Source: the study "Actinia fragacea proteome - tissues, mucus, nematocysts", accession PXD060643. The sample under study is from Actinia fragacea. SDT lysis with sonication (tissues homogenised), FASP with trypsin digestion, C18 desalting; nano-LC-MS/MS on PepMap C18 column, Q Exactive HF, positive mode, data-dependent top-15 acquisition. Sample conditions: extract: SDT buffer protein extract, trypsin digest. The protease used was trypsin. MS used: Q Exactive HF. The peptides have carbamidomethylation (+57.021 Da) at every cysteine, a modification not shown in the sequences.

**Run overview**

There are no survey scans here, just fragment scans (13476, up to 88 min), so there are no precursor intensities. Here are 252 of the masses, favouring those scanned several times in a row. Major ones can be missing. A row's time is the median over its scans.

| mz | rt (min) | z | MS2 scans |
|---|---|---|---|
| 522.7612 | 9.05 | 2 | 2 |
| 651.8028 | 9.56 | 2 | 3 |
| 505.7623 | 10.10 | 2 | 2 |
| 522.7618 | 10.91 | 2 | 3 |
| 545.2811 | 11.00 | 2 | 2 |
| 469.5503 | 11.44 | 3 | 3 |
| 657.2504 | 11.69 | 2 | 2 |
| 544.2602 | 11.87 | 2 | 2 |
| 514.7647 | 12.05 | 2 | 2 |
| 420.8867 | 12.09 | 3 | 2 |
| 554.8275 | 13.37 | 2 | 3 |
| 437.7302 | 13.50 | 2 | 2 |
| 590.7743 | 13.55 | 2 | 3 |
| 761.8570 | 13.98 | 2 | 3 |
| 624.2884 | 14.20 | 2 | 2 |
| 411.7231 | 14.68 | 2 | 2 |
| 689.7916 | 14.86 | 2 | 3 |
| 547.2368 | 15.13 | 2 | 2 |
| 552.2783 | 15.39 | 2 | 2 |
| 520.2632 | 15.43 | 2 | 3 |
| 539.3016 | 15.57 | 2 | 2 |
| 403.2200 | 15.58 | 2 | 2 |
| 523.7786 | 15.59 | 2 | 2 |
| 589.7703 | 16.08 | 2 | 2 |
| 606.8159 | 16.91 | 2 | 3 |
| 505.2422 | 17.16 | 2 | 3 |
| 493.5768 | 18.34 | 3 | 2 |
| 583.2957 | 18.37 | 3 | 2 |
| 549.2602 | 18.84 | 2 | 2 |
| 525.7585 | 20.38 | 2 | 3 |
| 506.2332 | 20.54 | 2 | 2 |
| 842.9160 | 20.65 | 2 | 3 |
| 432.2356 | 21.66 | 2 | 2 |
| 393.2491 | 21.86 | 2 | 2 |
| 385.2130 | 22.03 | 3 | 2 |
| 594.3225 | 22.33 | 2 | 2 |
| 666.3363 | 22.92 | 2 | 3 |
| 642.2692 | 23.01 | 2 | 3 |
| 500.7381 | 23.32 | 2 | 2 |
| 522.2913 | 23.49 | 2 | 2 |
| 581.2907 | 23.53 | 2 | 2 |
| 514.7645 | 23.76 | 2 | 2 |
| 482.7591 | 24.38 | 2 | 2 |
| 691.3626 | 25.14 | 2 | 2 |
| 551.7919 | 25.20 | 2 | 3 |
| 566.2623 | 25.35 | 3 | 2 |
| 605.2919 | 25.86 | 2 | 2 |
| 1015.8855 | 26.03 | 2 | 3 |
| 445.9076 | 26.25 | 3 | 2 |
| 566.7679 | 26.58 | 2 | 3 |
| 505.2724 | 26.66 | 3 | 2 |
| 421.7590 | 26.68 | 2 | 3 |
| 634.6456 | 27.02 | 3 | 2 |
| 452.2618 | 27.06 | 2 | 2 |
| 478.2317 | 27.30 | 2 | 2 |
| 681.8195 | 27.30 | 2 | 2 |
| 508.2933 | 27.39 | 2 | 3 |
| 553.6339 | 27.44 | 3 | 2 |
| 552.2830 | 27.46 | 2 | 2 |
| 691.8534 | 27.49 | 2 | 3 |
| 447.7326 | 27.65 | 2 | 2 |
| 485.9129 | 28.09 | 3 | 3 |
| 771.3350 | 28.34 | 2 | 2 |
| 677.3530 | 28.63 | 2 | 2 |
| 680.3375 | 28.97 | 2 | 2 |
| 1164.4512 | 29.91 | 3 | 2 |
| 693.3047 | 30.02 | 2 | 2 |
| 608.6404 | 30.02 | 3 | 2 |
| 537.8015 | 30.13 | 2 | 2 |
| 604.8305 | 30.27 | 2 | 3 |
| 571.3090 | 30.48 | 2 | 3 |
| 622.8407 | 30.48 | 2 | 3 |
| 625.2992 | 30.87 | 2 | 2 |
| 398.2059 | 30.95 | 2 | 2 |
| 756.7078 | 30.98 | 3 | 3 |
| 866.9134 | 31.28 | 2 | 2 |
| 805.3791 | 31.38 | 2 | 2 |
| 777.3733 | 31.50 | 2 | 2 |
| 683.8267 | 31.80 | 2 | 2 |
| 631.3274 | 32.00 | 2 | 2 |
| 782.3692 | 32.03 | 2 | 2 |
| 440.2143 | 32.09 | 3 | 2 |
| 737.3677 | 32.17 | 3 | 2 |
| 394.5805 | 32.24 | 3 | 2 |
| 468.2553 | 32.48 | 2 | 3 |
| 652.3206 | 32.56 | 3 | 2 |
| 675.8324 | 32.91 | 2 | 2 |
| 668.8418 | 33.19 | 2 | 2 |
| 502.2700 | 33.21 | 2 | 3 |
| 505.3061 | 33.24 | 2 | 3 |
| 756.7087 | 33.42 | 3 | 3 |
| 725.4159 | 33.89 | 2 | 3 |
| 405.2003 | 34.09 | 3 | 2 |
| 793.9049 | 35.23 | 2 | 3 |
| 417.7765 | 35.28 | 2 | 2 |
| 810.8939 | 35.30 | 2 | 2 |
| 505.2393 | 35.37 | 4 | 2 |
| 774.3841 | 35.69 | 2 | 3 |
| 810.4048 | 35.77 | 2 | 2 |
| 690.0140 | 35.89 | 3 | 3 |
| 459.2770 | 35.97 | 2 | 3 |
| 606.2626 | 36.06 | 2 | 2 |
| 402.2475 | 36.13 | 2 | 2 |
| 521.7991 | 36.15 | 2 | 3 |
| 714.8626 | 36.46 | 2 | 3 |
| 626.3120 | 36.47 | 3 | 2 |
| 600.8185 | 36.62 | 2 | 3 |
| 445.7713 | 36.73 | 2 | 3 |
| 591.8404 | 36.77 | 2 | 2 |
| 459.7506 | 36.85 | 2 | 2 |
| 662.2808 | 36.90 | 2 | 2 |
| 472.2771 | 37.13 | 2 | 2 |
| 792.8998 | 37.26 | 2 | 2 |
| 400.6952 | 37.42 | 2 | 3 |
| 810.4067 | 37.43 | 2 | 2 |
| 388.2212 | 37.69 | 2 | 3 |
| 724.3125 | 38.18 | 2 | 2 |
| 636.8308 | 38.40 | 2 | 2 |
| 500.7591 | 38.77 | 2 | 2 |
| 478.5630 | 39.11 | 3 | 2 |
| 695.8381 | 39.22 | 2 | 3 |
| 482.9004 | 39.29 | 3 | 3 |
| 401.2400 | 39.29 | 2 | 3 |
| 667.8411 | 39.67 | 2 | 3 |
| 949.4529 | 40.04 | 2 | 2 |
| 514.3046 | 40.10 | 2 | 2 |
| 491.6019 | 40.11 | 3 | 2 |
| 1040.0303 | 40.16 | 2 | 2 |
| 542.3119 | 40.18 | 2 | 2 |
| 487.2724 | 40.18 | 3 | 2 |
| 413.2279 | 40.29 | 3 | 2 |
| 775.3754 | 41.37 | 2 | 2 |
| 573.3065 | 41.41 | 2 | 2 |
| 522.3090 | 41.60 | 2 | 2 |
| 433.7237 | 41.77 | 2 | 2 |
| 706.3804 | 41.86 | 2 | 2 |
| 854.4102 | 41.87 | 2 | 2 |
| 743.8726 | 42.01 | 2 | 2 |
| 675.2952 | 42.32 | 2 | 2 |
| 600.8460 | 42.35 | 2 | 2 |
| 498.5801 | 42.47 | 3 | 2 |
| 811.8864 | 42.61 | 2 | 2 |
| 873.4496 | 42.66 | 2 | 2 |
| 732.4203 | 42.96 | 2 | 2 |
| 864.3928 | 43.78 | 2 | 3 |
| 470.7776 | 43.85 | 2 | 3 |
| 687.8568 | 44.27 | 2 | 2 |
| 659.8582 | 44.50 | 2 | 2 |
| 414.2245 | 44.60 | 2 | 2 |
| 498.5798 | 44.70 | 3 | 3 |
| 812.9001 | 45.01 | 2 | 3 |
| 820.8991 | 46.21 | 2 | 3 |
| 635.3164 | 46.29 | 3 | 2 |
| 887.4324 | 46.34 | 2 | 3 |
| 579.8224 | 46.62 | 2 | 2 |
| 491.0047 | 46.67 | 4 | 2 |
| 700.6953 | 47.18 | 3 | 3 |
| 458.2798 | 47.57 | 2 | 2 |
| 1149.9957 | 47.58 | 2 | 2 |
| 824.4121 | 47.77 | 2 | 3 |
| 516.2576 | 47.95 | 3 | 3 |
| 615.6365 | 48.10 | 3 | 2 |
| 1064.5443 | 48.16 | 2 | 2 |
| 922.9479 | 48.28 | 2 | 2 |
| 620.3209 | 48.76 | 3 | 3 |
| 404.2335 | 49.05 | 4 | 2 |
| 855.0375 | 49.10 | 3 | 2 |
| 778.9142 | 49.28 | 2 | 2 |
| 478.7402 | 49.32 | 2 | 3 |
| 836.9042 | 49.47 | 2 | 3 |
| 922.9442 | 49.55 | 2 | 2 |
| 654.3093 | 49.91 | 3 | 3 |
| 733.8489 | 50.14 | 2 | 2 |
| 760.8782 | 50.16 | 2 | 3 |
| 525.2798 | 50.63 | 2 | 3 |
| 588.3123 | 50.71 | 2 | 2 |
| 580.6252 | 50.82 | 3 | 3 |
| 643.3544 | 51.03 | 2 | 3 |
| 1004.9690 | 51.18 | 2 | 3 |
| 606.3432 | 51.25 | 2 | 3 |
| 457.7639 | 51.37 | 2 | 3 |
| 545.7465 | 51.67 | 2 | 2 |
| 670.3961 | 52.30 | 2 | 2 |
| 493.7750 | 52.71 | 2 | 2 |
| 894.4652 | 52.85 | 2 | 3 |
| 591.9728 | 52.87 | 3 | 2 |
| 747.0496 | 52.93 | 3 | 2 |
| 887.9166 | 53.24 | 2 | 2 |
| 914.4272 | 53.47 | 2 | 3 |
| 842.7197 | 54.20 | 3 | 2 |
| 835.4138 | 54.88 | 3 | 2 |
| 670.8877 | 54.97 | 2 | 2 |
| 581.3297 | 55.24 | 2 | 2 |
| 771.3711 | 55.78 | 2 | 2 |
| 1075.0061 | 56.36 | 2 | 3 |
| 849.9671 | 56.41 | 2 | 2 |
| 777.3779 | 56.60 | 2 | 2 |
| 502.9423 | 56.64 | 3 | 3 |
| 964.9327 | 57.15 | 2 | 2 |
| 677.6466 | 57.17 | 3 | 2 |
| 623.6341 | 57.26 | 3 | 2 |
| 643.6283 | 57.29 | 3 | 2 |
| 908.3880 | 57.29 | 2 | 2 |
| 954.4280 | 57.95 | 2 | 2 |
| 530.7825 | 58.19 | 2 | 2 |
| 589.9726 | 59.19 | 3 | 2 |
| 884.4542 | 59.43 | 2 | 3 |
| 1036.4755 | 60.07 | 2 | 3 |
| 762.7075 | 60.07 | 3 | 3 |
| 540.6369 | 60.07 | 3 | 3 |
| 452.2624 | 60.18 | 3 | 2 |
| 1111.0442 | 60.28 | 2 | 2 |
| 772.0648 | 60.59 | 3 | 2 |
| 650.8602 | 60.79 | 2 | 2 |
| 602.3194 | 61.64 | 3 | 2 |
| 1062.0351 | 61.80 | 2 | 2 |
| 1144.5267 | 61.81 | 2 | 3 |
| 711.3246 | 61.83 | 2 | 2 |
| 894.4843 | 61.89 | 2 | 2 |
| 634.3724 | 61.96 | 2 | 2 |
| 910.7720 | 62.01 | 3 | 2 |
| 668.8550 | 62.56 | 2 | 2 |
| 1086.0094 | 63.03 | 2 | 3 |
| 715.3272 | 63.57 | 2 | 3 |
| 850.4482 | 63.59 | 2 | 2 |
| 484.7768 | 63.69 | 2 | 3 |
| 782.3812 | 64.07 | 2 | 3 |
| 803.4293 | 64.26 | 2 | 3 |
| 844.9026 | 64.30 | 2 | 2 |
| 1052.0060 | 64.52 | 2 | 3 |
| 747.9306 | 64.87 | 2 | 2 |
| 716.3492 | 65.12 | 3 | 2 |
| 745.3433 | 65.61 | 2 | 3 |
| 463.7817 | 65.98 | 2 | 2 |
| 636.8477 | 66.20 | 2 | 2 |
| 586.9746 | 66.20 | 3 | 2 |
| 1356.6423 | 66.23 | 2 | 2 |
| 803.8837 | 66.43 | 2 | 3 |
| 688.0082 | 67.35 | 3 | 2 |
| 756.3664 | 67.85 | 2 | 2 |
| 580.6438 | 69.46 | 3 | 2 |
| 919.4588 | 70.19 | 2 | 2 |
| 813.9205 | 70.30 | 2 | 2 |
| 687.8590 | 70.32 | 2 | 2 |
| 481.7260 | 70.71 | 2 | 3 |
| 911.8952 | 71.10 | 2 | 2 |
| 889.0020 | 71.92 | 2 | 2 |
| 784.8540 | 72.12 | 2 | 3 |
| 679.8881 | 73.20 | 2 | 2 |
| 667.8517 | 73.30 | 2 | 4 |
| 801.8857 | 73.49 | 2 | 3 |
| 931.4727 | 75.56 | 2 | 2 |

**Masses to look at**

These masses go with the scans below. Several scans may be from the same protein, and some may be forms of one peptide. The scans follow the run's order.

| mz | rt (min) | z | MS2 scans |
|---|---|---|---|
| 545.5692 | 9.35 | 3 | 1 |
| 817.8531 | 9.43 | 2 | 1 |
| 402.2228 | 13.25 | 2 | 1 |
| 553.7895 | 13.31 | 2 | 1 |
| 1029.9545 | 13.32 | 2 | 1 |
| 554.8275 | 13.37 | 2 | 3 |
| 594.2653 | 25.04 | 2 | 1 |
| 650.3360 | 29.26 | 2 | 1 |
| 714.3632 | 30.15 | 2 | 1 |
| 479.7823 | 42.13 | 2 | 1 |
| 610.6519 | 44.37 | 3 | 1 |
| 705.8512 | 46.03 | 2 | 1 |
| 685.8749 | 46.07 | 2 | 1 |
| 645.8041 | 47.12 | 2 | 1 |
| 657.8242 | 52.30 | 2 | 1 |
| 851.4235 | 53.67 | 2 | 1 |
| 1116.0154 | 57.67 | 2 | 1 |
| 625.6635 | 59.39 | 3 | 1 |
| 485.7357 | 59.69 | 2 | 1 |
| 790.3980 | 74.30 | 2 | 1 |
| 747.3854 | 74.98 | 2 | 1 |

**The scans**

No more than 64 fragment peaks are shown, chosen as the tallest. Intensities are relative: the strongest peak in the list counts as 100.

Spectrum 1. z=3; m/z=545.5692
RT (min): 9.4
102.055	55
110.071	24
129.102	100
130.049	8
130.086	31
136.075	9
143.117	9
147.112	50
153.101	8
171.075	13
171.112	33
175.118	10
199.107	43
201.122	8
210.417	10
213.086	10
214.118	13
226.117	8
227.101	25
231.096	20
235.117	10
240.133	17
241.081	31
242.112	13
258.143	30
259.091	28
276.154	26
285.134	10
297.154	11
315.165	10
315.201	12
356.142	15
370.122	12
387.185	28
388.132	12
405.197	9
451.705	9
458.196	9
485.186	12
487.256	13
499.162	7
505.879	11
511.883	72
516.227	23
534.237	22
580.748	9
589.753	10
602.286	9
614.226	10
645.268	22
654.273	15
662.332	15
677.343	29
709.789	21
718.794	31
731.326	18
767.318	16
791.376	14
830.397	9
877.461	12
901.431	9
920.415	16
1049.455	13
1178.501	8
Putative peptide: TPEEEEEEKEEEK [99%]
From: Alpha-adducin-like (LOC116296815, A0A6P8HWJ8, Actinia tenebrosa)
Fragment annotation: Imm-E (102.055); y1-H2O+ (129.102); y1-NH3+ (130.086); y1+ (147.112); a2+ (171.112); b2+ (199.107); int PE (227.101); int EE-CO (231.096); int EE-H2O (241.081); y2-H2O+ (258.143); int EE (259.091); y2+ (276.154); int PEE (356.142); int EEE-H2O (370.122); y3-H2O+ (387.185); int EEE (388.132); y3+ (405.197); y7-H2O++ (451.705); int PEEE (485.186); y12+++ (511.883); y4-H2O+ (516.227); y4+ (534.237); y9-H2O++ (580.748); y9++ (589.753); int PEEEE (614.226); y10-H2O++ (645.268); y10++ (654.273); y5+ (662.332); y11-H2O++ (709.789); y11++ (718.794); y12++ (767.318); y6+ (791.376); y7+ (920.415); y8+ (1049.455); y9+ (1178.501)

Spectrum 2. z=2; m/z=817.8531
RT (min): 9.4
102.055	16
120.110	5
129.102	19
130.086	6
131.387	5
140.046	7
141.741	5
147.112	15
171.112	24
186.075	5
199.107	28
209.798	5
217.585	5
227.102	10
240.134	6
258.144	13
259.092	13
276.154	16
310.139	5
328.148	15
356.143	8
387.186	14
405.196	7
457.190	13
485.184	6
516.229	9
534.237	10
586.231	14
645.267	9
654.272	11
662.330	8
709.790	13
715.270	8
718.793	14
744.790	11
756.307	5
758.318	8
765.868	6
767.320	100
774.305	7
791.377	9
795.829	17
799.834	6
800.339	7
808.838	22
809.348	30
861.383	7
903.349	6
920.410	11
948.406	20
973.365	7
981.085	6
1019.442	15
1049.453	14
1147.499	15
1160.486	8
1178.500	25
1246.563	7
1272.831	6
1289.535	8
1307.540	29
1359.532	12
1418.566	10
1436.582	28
The same neutral mass as scan 1, at another charge and at about the same time. Shared peaks include that scan's y5+, y6+, y7+, y8+, y9+, y10++, y11++ and y12++.
Putative peptide: TPEEEEEEKEEEK [99%]
From: Alpha-adducin-like (LOC116296815, A0A6P8HWJ8, Actinia tenebrosa)
Fragment annotation: Imm-E (102.055); y1-H2O+ (129.102); y1-NH3+ (130.086); y1+ (147.112); a2+ (171.112); b2+ (199.107); int PE (227.102); y2-H2O+ (258.144); int EE (259.092); y2+ (276.154); b3-H2O+ (310.139); b3+ (328.148); int PEE (356.143); y3-H2O+ (387.186); y3+ (405.196); b4+ (457.190); int PEEE (485.184); y4-H2O+ (516.229); y4+ (534.237); b5+ (586.231); y10-H2O++ (645.267); y10++ (654.272); y5+ (662.330); y11-H2O++ (709.790); b6+ (715.270); y11++ (718.793); b12++ (744.790); y12-H2O++ (758.318); y12++ (767.320); y6+ (791.377); parent-H2O++ (808.838); y7+ (920.410); b8+ (973.365); y8+ (1049.453); y9-H2O+ (1160.486); y9+ (1178.500); y10-H2O+ (1289.535); y10+ (1307.540); b11+ (1359.532); y11-H2O+ (1418.566); y11+ (1436.582)

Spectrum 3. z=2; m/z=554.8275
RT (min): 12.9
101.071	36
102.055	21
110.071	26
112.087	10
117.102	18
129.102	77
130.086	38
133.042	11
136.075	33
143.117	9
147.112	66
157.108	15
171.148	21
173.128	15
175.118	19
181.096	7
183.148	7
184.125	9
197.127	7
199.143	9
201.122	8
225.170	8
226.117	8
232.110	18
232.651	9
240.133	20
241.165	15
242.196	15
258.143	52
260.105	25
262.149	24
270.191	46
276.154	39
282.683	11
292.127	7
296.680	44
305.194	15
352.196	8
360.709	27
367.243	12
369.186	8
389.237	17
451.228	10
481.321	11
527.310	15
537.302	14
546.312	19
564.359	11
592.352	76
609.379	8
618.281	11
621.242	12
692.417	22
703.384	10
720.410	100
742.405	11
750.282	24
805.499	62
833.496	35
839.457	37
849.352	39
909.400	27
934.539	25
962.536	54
Putative peptide: RLPPQQIEK [99%]
From: F-actin-capping protein subunit beta (LOC116303685, A0A6P8IPY4, Actinia tenebrosa)
Fragment annotation: Imm-Q (101.071); Imm-E (102.055); Imm-R-NH3 (112.087); y1-H2O+ (129.102); y1-NH3+ (130.086); y1+ (147.112); int PQ (226.117); b4++ (232.651); a2+ (242.196); y2-H2O+ (258.143); b2+ (270.191); y2+ (276.154); b5++ (296.680); b6-NH3++ (352.196); b6++ (360.709); b3+ (367.243); y3+ (389.237); int PPQQ (451.228); parent-NH3++ (546.312); a5+ (564.359); b5+ (592.352); a6+ (692.417); b6-NH3+ (703.384); b6+ (720.410); y6+ (742.405); a7+ (805.499); b7+ (833.496); y7+ (839.457); a8+ (934.539); b8+ (962.536)

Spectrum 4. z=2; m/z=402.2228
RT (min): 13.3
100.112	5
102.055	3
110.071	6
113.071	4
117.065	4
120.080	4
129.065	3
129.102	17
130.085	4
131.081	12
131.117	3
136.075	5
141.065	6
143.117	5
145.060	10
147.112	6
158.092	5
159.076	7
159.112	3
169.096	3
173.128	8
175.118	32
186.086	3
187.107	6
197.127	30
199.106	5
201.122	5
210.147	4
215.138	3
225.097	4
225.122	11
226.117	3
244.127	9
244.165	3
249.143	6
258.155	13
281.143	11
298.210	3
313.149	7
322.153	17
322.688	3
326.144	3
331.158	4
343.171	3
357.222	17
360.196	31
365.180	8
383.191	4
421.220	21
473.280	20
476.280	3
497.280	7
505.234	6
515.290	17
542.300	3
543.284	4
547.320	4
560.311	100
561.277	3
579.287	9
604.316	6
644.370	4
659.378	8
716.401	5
Putative peptide: SGVSIGQR [99%]
From: Metalloendopeptidase (LOC116301401, A0A6P8IHZ4, Actinia tenebrosa)
Fragment annotation: a2+ (117.065); b2+ (145.060); y1-NH3+ (158.092); int VS-CO (159.112); int VS-H2O (169.096); int SI-CO (173.128); y1+ (175.118); int GQ (186.086); int VS (187.107); int SI (201.122); b3-H2O+ (226.117); b3+ (244.127); b4-H2O+ (313.149); b4+ (331.158); y3-NH3+ (343.171); y3+ (360.196); y4+ (473.280); y5-H2O+ (542.300); y5-NH3+ (543.284); y5+ (560.311); y6+ (659.378); y7+ (716.401)

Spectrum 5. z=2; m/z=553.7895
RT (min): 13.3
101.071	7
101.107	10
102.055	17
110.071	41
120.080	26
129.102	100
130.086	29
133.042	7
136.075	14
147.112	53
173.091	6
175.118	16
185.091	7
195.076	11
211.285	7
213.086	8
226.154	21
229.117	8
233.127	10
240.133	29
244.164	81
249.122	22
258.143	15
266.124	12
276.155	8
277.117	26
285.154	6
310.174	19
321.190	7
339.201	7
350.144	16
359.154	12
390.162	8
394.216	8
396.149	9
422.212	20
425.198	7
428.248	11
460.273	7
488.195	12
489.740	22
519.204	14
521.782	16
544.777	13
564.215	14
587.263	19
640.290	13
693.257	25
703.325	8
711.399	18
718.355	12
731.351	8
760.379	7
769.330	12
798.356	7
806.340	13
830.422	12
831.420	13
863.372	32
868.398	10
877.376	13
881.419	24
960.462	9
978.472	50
Putative peptide: KPYEELAEK [99%]
From: Hemicentin-2-like (LOC116292694, A0A6P8HTE5, Actinia tenebrosa)
Fragment annotation: a1+ (101.107); Imm-E (102.055); y1-H2O+ (129.102); y1-NH3+ (130.086); Imm-Y (136.075); y1+ (147.112); b2+ (226.154); y2-H2O+ (258.143); y2+ (276.155); int PYE (390.162); y4+ (460.273); y8++ (489.740); int PYEE (519.204); parent-H2O++ (544.777); int PYEELA (703.325); y6+ (718.355); b6+ (760.379); b7+ (831.420); y7+ (881.419); b8+ (960.462); y8+ (978.472)

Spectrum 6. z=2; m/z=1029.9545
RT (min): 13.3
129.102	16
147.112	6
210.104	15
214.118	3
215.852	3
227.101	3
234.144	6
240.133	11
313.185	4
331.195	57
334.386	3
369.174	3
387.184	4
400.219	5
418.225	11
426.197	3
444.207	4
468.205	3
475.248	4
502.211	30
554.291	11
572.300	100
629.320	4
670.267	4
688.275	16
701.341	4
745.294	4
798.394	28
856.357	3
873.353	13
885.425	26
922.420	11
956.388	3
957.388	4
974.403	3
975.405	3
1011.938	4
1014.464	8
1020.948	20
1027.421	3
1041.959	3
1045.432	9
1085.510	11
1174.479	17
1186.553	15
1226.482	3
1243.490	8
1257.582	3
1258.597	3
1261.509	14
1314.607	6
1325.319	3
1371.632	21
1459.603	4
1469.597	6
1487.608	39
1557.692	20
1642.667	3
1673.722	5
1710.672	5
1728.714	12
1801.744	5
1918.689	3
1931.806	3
Putative peptide: KEEDGEGGATAESPEPGSPSK [99%]
From: Alpha-adducin-like (LOC116296815, A0A6P8HWJ8, Actinia tenebrosa)
Fragment annotation: y1-H2O+ (129.102); y1+ (147.112); int PE (227.101); y2+ (234.144); b2-H2O+ (240.133); y3-H2O+ (313.185); y3+ (331.195); b3-H2O+ (369.174); b3+ (387.184); y4-H2O+ (400.219); y4+ (418.225); int PGSPS (426.197); int PEPGS (468.205); y5+ (475.248); b4+ (502.211); y6-H2O+ (554.291); y6+ (572.300); b6-H2O+ (670.267); b6+ (688.275); y7+ (701.341); b7+ (745.294); y8+ (798.394); b9+ (873.353); y9+ (885.425); b10-H2O+ (956.388); b10-H2O+ isotope (957.388); b10+ (974.403); b10+ isotope (975.405); y10+ (1014.464); parent-H2O++ (1020.948); b11-H2O+ (1027.421); b11+ (1045.432); y11+ (1085.510); b12+ (1174.479); y12+ (1186.553); b13-H2O+ (1243.490); y13+ (1257.582); b13+ (1261.509); y14+ (1314.607); y15+ (1371.632); a15+ (1459.603); b15-H2O+ (1469.597); b15+ (1487.608); y17+ (1557.692); b18+ (1728.714)

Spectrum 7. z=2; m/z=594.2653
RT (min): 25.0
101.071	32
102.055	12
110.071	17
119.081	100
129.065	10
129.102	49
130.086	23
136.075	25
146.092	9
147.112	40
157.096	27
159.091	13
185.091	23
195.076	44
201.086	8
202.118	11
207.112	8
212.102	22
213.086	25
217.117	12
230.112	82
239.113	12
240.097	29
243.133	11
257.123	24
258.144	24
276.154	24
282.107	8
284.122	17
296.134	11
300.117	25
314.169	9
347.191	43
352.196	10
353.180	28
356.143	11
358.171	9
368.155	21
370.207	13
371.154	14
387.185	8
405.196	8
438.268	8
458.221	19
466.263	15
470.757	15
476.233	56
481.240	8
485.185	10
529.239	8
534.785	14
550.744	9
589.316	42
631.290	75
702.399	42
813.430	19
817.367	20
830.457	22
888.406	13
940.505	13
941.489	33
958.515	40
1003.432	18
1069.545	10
Putative peptide: SPDAWPEEEK [99%]
From: Alpha-adducin-like (LOC116296815, A0A6P8HWJ8, Actinia tenebrosa)
Fragment annotation: Imm-E (102.055); y1-H2O+ (129.102); y1-NH3+ (130.086); y1+ (147.112); a2+ (157.096); Imm-W (159.091); b2+ (185.091); y2-H2O+ (258.144); y2+ (276.154); b3-H2O+ (282.107); int PDA (284.122); b3+ (300.117); int PEE (356.143); b4+ (371.154); y3-H2O+ (387.185); y3+ (405.196); int PEEE (485.185); y9++ (550.744); y5+ (631.290); y6+ (817.367); y7+ (888.406); y8+ (1003.432)

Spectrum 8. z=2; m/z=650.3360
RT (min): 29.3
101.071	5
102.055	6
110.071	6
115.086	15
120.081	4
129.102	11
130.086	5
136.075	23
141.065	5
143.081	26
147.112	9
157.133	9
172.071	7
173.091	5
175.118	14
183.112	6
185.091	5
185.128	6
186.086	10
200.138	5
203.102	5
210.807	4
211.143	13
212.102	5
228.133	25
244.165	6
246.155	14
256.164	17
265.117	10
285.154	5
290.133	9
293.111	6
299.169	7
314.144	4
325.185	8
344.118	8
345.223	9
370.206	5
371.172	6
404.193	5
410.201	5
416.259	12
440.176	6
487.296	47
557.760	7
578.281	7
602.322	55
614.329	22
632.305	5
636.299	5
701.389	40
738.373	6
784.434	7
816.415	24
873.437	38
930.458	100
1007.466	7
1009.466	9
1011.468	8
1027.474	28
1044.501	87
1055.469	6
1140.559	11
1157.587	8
Putative peptide: AALNGGDVDAAVAR [99%]
From: Metalloendopeptidase (LOC116301401, A0A6P8IHZ4, Actinia tenebrosa)
Fragment annotation: a2+ (115.086); b2+ (143.081); int AL-CO (157.133); int NG (172.071); y1+ (175.118); int AL (185.128); int LN-CO (200.138); int LN (228.133); y2+ (246.155); b3+ (256.164); int LNG (285.154); int ALN (299.169); int NGGD (344.118); y3+ (345.223); b4+ (370.206); b5-NH3+ (410.201); y4+ (416.259); y5+ (487.296); y6+ (602.322); y7+ (701.389); y8+ (816.415); y9+ (873.437); y10+ (930.458); y11-NH3+ (1027.474); y11+ (1044.501); y12-NH3+ (1140.559); y12+ (1157.587)

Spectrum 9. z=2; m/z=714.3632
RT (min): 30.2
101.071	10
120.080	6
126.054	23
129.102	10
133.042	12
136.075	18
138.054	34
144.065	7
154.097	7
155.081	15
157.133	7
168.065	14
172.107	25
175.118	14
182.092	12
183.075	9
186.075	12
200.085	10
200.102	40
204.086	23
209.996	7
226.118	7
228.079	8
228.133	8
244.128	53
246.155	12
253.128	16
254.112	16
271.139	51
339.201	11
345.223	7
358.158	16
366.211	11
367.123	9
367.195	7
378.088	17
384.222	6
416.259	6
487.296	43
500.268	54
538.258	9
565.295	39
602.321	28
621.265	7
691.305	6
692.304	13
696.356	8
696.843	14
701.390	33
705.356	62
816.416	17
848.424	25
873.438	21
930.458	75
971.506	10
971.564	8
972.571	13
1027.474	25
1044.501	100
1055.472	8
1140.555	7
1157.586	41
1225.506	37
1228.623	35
Compared with scan 8, this peptide measures about 128.05 Da heavier. The peaks in common include that scan's y5+, y6+, y7+, y8+, y9+, y10+, y11+ and y12+. Shifted by that mass: scan 8's b2+ to 271.139 (b3+ here), b3+ to 384.222 (b4+ here).
Putative peptide: QAALNGGDVDAAVAR [99%]
From: Metalloendopeptidase (LOC116301401, A0A6P8IHZ4, Actinia tenebrosa)
Fragment annotation: a1+ (101.071); a2+ (172.107); y1+ (175.118); b2-H2O+ (182.092); b2-NH3+ (183.075); b2+ (200.102); int LN (228.133); y2+ (246.155); b3-H2O+ (253.128); b3-NH3+ (254.112); b3+ (271.139); y3+ (345.223); b4-H2O+ (366.211); b4-NH3+ (367.195); b4+ (384.222); y4+ (416.259); y5+ (487.296); b6-NH3+ (538.258); y6+ (602.321); y7+ (701.390); parent-H2O++ (705.356); y8+ (816.416); y9+ (873.438); y10+ (930.458); y11-NH3+ (1027.474); y11+ (1044.501); y12-NH3+ (1140.555); y12+ (1157.586); y13+ (1228.623)

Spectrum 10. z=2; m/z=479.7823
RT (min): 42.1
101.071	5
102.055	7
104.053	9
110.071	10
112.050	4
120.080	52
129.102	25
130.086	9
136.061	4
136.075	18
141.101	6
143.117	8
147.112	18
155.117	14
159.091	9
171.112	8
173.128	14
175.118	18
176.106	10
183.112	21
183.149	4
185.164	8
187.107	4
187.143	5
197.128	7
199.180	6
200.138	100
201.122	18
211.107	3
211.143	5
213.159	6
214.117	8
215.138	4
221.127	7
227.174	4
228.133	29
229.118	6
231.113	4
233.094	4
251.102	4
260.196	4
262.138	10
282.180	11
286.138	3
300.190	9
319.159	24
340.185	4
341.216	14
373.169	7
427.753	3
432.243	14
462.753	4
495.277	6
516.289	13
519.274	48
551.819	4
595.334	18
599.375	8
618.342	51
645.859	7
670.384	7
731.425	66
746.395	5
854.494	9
Putative peptide: NLLVSLGDK [99%]
From: Myosin light chain 3, skeletal muscle isoform-like (LOC116306322, A0A6P8IYH4, Actinia tenebrosa)
Fragment annotation: y1-H2O+ (129.102); y1-NH3+ (130.086); int LG-CO (143.117); y1+ (147.112); int LG (171.112); int SL-CO (173.128); int SL-H2O (183.112); int LV-CO (185.164); int VS (187.107); int LL-CO (199.180); a2+ (200.138); int SL (201.122); b2-NH3+ (211.107); int LV (213.159); int LL (227.174); b2+ (228.133); y2+ (262.138); int LVS-H2O (282.180); int LGD (286.138); int LVS (300.190); y3+ (319.159); b3+ (341.216); int SLGD (373.169); y4+ (432.243); y5+ (519.274); y6+ (618.342); y7+ (731.425)

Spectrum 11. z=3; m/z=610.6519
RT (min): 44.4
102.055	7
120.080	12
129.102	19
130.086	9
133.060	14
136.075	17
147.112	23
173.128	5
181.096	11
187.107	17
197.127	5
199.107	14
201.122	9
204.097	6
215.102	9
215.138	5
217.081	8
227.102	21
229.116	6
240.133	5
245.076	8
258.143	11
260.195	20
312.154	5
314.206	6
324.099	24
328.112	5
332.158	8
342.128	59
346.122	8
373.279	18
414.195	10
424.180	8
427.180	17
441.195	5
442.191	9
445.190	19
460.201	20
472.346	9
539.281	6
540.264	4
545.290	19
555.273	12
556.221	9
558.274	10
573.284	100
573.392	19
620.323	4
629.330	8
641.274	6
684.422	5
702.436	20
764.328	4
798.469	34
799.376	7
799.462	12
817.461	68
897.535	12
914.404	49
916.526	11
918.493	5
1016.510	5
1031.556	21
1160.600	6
Putative peptide: KESDIPEDVDETVIIK [99%]
From: Alpha-adducin-like (LOC116296815, A0A6P8HWJ8, Actinia tenebrosa)
Fragment annotation: Imm-E (102.055); y1-H2O+ (129.102); y1-NH3+ (130.086); y1+ (147.112); int TV-CO (173.128); int DV-CO (187.107); int PE-CO (199.107); int TV (201.122); int DV (215.102); int ES (217.081); int PE (227.102); int DI (229.116); b2-H2O+ (240.133); int ED (245.076); b2+ (258.143); y2+ (260.195); int TVI (314.206); int DET-H2O (328.112); int PED (342.128); int DET (346.122); y3+ (373.279); int PEDV (441.195); b4-H2O+ (442.191); int ESDI (445.190); b4+ (460.201); y4+ (472.346); a5+ (545.290); b5-H2O+ (555.273); int PEDVD (556.221); b5+ (573.284); y5+ (573.392); y11-H2O++ (620.323); y11++ (629.330); y6-H2O+ (684.422); y6+ (702.436); b7+ (799.376); y7+ (817.461); b8+ (914.404); y8+ (916.526); y9+ (1031.556); y10+ (1160.600)

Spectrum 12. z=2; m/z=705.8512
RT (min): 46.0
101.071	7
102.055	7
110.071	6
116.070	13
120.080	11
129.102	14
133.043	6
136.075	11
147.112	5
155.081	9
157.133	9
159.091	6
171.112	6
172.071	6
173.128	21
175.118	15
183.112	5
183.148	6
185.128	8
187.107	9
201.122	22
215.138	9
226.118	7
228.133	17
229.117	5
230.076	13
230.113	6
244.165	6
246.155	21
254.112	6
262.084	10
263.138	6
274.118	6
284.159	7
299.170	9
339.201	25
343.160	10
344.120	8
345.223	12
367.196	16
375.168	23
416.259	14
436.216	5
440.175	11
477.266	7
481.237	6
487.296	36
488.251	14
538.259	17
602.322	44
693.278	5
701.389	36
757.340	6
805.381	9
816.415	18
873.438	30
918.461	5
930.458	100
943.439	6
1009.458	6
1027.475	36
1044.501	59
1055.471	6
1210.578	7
Relative to scan 9, this peptide measures about 17.02 Da lighter. The peaks in common include scan 9's y4+, y5+, y6+, y7+, y8+, y9+, y10+ and y11+. Shifted by that mass: that scan's b3+ to 254.112, b4+ to 367.196.
Putative peptide: [Gln->pyro-Glu]-QAALNGGDVDAAVAR [99%]
From: Metalloendopeptidase (LOC116301401, A0A6P8IHZ4, Actinia tenebrosa)
Fragment annotation: Imm-Q (101.071); a2+ (155.081); int AL-CO (157.133); int AV (171.112); int NG (172.071); y1+ (175.118); int AL (185.128); a3+ (226.118); int LN (228.133); int GGD (230.076); y2+ (246.155); b3+ (254.112); int ALN (299.170); a4+ (339.201); int NGGD (344.120); y3+ (345.223); b4+ (367.196); y4+ (416.259); b5+ (481.237); y5+ (487.296); b6+ (538.259); y6+ (602.322); b8-NH3+ (693.278); y7+ (701.389); y8+ (816.415); y9+ (873.438); y10+ (930.458); y11-NH3+ (1027.475); y11+ (1044.501)

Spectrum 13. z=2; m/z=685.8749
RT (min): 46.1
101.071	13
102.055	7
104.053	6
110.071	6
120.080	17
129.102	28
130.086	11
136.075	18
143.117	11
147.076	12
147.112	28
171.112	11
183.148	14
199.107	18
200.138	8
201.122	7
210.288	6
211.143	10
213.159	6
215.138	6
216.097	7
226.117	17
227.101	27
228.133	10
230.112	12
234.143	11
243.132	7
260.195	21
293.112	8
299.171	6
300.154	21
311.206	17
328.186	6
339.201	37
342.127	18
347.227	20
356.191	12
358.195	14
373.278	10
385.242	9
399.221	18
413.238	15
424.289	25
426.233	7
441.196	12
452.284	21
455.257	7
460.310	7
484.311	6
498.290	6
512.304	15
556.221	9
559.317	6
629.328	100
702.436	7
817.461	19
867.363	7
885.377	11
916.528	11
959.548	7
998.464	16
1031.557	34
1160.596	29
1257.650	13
Against scan 11, the neutral mass is about 459.20 Da lighter. The peaks in common include scan 11's y2+, y3+, y6+, y7+, y8+, y9+, y10+ and y11++.
Putative peptide: IPEDVDETVIIK [99%]
From: Alpha-adducin-like (LOC116296815, A0A6P8HWJ8, Actinia tenebrosa)
Fragment annotation: Imm-E (102.055); y1-H2O+ (129.102); y1-NH3+ (130.086); y1+ (147.112); a2+ (183.148); b2+ (211.143); y2+ (260.195); int PED (342.127); y3+ (373.278); int PEDV (441.196); int PEDVD (556.221); y11++ (629.328); y6+ (702.436); y7+ (817.461); y8+ (916.528); b9+ (998.464); y9+ (1031.557); y10+ (1160.596); y11+ (1257.650)

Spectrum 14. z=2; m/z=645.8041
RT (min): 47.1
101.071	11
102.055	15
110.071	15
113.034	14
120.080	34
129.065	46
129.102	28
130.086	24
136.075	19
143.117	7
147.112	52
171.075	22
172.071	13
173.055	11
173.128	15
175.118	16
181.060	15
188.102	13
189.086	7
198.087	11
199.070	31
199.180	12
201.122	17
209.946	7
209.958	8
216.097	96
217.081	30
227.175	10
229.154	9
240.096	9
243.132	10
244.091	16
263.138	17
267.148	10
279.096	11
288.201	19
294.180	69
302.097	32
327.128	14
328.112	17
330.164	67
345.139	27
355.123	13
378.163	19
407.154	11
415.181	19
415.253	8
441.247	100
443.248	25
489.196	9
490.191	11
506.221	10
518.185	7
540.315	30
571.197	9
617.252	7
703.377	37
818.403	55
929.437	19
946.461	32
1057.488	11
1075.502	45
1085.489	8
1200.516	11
Putative peptide: TNEQDYVFFK [99%]
From: Metalloendopeptidase (LOC116301401, A0A6P8IHZ4, Actinia tenebrosa)
Fragment annotation: Imm-Q (101.071); Imm-E (102.055); Imm-F (120.080); y1-H2O+ (129.102); y1-NH3+ (130.086); Imm-Y (136.075); y1+ (147.112); a2+ (188.102); b2-H2O+ (198.087); b2-NH3+ (199.070); b2+ (216.097); int NE (244.091); int YV (263.138); int DY (279.096); y2+ (294.180); b3-H2O+ (327.128); b3-NH3+ (328.112); b3+ (345.139); int DYV (378.163); int QDY (407.154); y3+ (441.247); int QDYV (506.221); y4+ (540.315); b5-NH3+ (571.197); y5+ (703.377); y6+ (818.403); y7-NH3+ (929.437); y7+ (946.461); y8-H2O+ (1057.488); y8+ (1075.502)

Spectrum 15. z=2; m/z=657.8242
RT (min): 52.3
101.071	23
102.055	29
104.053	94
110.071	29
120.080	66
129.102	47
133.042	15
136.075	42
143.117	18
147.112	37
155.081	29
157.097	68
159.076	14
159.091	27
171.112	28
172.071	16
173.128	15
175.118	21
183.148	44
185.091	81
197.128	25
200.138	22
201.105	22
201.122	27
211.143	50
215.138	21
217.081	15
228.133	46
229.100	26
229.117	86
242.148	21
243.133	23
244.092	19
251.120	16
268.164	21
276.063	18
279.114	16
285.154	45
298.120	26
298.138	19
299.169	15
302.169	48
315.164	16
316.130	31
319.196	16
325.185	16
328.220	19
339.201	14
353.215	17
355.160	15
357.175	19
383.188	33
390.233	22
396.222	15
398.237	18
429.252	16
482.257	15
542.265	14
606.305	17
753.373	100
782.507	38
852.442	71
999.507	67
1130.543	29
Putative peptide: SPMFVFTDATAK [99%]
From: Hemicentin-2-like (LOC116292694, A0A6P8HTE5, Actinia tenebrosa)
Fragment annotation: Imm-M (104.053); Imm-F (120.080); y1-H2O+ (129.102); y1+ (147.112); a2+ (157.097); b2+ (185.091); y2-H2O+ (200.138); int PM-CO (201.105); y2-NH3+ (201.122); int TD (217.081); int PM (229.100); int MF-CO (251.120); int MF (279.114); b3-H2O+ (298.120); y3-NH3+ (302.169); b3+ (316.130); y3+ (319.196); y4+ (390.233); y6+ (606.305); y7+ (753.373); y8+ (852.442); y9+ (999.507); y10+ (1130.543)

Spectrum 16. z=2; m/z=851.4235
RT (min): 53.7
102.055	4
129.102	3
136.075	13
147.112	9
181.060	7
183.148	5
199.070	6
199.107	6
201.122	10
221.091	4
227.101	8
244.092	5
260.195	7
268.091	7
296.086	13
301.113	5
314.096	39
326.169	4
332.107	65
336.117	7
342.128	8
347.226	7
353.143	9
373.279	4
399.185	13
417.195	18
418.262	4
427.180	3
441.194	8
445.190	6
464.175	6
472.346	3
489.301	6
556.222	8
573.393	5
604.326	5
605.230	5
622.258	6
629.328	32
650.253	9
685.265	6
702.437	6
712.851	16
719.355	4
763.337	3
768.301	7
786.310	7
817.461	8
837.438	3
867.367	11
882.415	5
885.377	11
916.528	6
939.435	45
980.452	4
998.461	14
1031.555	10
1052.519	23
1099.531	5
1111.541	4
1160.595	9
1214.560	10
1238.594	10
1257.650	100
Compared with scan 11, this peptide measures about 128.10 Da lighter. Shared peaks include that scan's y4+, y5+, y6+, y7+, y8+, y9+, y10+ and y11++. Moved by the same mass: scan 11's b4+ to 332.107 (b3+ here), b5+ to 445.190 (b4+ here), b8+ to 786.310 (b7+ here).
Putative peptide: ESDIPEDVDETVIIK [99%]
From: Alpha-adducin-like (LOC116296815, A0A6P8HWJ8, Actinia tenebrosa)
Fragment annotation: a1+ (102.055); y1-H2O+ (129.102); y1+ (147.112); b2-H2O+ (199.070); int PE-CO (199.107); int TV (201.122); int PE (227.101); y2+ (260.195); b3-H2O+ (314.096); int DIP (326.169); b3+ (332.107); int PED (342.128); y3+ (373.279); a4+ (417.195); b4-H2O+ (427.180); int PEDV (441.194); b4+ (445.190); y4+ (472.346); int PEDVD (556.222); y5+ (573.393); y11++ (629.328); int PEDVDE (685.265); y6+ (702.437); b7-H2O+ (768.301); b7+ (786.310); y7+ (817.461); b8-H2O+ (867.367); b8+ (885.377); y8+ (916.528); y9+ (1031.555); y10+ (1160.595); y11+ (1257.650)

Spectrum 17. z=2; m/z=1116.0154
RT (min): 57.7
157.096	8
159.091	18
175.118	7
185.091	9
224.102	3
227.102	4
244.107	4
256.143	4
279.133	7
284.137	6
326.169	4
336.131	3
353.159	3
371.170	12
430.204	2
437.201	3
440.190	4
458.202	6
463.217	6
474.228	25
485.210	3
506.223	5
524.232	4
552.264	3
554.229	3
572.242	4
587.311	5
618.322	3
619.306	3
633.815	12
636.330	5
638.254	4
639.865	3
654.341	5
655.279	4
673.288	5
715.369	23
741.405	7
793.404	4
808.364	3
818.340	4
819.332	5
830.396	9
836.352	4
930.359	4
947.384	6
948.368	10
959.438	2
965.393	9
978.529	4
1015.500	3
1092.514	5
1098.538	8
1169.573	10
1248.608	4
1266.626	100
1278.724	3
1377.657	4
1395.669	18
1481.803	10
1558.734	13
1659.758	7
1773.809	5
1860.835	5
Putative peptide: no reliable match

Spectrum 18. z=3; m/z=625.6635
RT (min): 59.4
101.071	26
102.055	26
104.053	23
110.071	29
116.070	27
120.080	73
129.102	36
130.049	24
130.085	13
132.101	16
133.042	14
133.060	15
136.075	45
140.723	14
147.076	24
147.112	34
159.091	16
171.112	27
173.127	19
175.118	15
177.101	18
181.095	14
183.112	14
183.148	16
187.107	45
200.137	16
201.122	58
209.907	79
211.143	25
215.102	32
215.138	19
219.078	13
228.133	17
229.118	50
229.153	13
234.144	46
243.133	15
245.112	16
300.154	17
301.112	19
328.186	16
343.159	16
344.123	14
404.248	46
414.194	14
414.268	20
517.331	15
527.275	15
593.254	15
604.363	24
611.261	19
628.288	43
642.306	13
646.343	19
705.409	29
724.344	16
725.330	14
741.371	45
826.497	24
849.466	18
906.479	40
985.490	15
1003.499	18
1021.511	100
Putative peptide: VDIEGNLIDGGSTSLGISK [99%]
From: Alpha-adducin-like (LOC116296815, A0A6P8HWJ8, Actinia tenebrosa)
Fragment annotation: Imm-E (102.055); y1-H2O+ (129.102); y1-NH3+ (130.085); y1+ (147.112); a2+ (187.107); b2+ (215.102); y2+ (234.144); int IEG (300.154); int EGN (301.112); b3+ (328.186); int IDGG (343.159); y4+ (404.248); int IEGN (414.194); y5+ (517.331); y6+ (604.363); b6-NH3+ (611.261); b6+ (628.288); y7+ (705.409); b7-NH3+ (724.344); b7+ (741.371); y9+ (849.466); y10+ (906.479); y11-H2O+ (1003.499); y11+ (1021.511)

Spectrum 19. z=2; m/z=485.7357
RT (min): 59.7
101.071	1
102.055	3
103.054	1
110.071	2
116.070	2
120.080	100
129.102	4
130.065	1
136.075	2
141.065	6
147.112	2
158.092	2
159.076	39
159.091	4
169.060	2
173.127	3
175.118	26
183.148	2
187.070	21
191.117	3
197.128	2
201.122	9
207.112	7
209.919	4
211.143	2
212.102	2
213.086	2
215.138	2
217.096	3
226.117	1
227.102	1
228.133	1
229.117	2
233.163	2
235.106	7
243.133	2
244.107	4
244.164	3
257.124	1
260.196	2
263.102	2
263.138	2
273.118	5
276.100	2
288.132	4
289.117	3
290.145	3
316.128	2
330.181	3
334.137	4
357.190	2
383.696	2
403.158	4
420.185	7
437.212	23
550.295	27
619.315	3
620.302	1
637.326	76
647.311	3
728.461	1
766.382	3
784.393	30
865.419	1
Putative peptide: DAFSLFDR [99%]
From: Myosin light chain 3, skeletal muscle isoform-like (LOC116306322, A0A6P8IYH4, Actinia tenebrosa)
Fragment annotation: Imm-F (120.080); y1-NH3+ (158.092); a2+ (159.076); b2-H2O+ (169.060); int SL-CO (173.127); y1+ (175.118); b2+ (187.070); int SL (201.122); int FS-CO (207.112); int FS-H2O (217.096); int FS (235.106); int FD (263.102); y2-NH3+ (273.118); y2+ (290.145); b3-H2O+ (316.128); b3+ (334.137); y6-H2O++ (383.696); b4-H2O+ (403.158); y3-NH3+ (420.185); y3+ (437.212); y4+ (550.295); y5-H2O+ (619.315); y5-NH3+ (620.302); y5+ (637.326); y6-H2O+ (766.382); y6+ (784.393)

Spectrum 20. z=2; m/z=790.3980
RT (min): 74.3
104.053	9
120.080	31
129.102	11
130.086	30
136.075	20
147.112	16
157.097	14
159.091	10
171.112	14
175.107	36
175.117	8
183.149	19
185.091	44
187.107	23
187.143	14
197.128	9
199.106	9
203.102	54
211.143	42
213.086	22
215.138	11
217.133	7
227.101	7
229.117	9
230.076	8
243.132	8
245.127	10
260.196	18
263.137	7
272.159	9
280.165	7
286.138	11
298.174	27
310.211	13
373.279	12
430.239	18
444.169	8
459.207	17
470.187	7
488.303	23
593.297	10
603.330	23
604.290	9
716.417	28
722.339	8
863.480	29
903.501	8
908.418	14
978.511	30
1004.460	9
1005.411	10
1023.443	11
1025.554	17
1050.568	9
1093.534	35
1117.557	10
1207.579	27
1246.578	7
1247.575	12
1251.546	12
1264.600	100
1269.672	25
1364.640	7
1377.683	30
Putative peptide: TTLGNDDFLDDILK [99%]
From: DNA polymerase (LOC116292005, A0A6P8HJP2, Actinia tenebrosa)
Fragment annotation: Imm-F (120.080); y1-H2O+ (129.102); y1-NH3+ (130.086); y1+ (147.112); int LG (171.112); a2+ (175.107); b2-H2O+ (185.091); int TL-CO (187.143); int TL-H2O (197.128); b2+ (203.102); int TL (215.138); int LD (229.117); int ND (230.076); y2+ (260.196); int TLG (272.159); b3-H2O+ (298.174); y3+ (373.279); y4+ (488.303); y5+ (603.330); y10++ (604.290); y6+ (716.417); y7+ (863.480); y8+ (978.511); y9+ (1093.534); y10+ (1207.579); y11-H2O+ (1246.578); y11-NH3+ (1247.575); y11+ (1264.600); y12+ (1377.683)

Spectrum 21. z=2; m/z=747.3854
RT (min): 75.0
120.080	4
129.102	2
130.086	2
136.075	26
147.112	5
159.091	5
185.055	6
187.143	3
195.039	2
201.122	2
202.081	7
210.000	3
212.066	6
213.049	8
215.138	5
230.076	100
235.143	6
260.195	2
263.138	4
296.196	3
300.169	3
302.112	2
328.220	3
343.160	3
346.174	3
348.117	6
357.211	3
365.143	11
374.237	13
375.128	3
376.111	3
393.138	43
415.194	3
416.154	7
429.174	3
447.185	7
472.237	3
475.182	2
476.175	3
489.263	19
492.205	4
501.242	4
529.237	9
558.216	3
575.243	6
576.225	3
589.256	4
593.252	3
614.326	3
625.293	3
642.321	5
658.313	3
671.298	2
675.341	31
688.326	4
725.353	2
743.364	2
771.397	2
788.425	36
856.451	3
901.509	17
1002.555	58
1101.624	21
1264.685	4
Putative peptide: DNYVTILWDNIK [99%]
From: Metalloendopeptidase (LOC116301401, A0A6P8IHZ4, Actinia tenebrosa)
Fragment annotation: y1-H2O+ (129.102); y1-NH3+ (130.086); Imm-Y (136.075); y1+ (147.112); Imm-W (159.091); int TI-CO (187.143); int VT (201.122); a2+ (202.081); b2-H2O+ (212.066); b2-NH3+ (213.049); int TI (215.138); b2+ (230.076); int YV-CO (235.143); y2+ (260.195); int YV (263.138); int LW (300.169); int WD (302.112); int TIL (328.220); int DNI (343.160); y3-NH3+ (357.211); a3+ (365.143); y3+ (374.237); b3-H2O+ (375.128); b3-NH3+ (376.111); b3+ (393.138); int LWD (415.194); int WDN (416.154); y4-NH3+ (472.237); b4-NH3+ (475.182); y4+ (489.263); b4+ (492.205); int LWDN (529.237); b5-H2O+ (575.243); b5-NH3+ (576.225); b5+ (593.252); y5-NH3+ (658.313); y5+ (675.341); b6-H2O+ (688.326); y6-NH3+ (771.397); y6+ (788.425); y7+ (901.509); y8+ (1002.555); y9+ (1101.624); y10+ (1264.685)

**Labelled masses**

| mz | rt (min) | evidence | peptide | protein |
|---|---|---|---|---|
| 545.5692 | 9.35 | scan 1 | TPEEEEEEKEEEK | Alpha-adducin-like (A0A6P8HWJ8) |
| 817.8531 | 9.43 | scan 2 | TPEEEEEEKEEEK | Alpha-adducin-like (A0A6P8HWJ8) |
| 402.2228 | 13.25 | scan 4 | SGVSIGQR | Metalloendopeptidase (A0A6P8IHZ4) |
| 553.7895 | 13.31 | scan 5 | KPYEELAEK | Hemicentin-2-like (A0A6P8HTE5) |
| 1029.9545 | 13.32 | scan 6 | KEEDGEGGATAESPEPGSPSK | Alpha-adducin-like (A0A6P8HWJ8) |
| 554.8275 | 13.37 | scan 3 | RLPPQQIEK | F-actin-capping protein subunit beta (A0A6P8IPY4) |
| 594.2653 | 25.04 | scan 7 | SPDAWPEEEK | Alpha-adducin-like (A0A6P8HWJ8) |
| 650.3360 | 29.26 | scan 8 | AALNGGDVDAAVAR | Metalloendopeptidase (A0A6P8IHZ4) |
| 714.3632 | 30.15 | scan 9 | QAALNGGDVDAAVAR | Metalloendopeptidase (A0A6P8IHZ4) |
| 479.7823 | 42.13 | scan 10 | NLLVSLGDK | Myosin light chain 3, skeletal muscle isoform-like (A0A6P8IYH4) |
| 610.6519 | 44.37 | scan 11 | KESDIPEDVDETVIIK | Alpha-adducin-like (A0A6P8HWJ8) |
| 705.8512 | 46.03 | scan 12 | [Gln->pyro-Glu]-QAALNGGDVDAAVAR | Metalloendopeptidase (A0A6P8IHZ4) |
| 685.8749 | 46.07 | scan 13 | IPEDVDETVIIK | Alpha-adducin-like (A0A6P8HWJ8) |
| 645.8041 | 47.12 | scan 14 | TNEQDYVFFK | Metalloendopeptidase (A0A6P8IHZ4) |
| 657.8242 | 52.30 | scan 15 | SPMFVFTDATAK | Hemicentin-2-like (A0A6P8HTE5) |
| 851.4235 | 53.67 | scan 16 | ESDIPEDVDETVIIK | Alpha-adducin-like (A0A6P8HWJ8) |
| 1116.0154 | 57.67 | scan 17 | unknown | - |
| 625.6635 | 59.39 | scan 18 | VDIEGNLIDGGSTSLGISK | Alpha-adducin-like (A0A6P8HWJ8) |
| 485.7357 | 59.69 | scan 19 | DAFSLFDR | Myosin light chain 3, skeletal muscle isoform-like (A0A6P8IYH4) |
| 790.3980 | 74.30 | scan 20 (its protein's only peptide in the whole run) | TTLGNDDFLDDILK | DNA polymerase (A0A6P8HJP2) (rests on one peptide) |
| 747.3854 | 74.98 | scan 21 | DNYVTILWDNIK | Metalloendopeptidase (A0A6P8IHZ4) |

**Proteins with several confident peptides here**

- Scans 1, 2, 6, 7, 11, 13, 16 and 18: 7 peptides of Alpha-adducin-like (LOC116296815, A0A6P8HWJ8, Actinia tenebrosa). These scans cover residues 173-191, 433-448, 482-491, 553-565 and 576-596 of its 629 residues.
- Scans 4, 8, 9, 12, 14 and 21: 5 peptides of Metalloendopeptidase (LOC116301401, A0A6P8IHZ4, Actinia tenebrosa). These scans cover residues 46-60, 110-119, 169-180 and 228-235 of its 315 residues.
- Scans 5 and 15: 2 peptides of Hemicentin-2-like (LOC116292694, A0A6P8HTE5, Actinia tenebrosa). These scans cover residues 254-265 and 301-309 of its 659 residues.
- Scans 10 and 19: 2 peptides of Myosin light chain 3, skeletal muscle isoform-like (LOC116306322, A0A6P8IYH4, Actinia tenebrosa). These scans cover residues 14-21 and 105-113 of its 144 residues.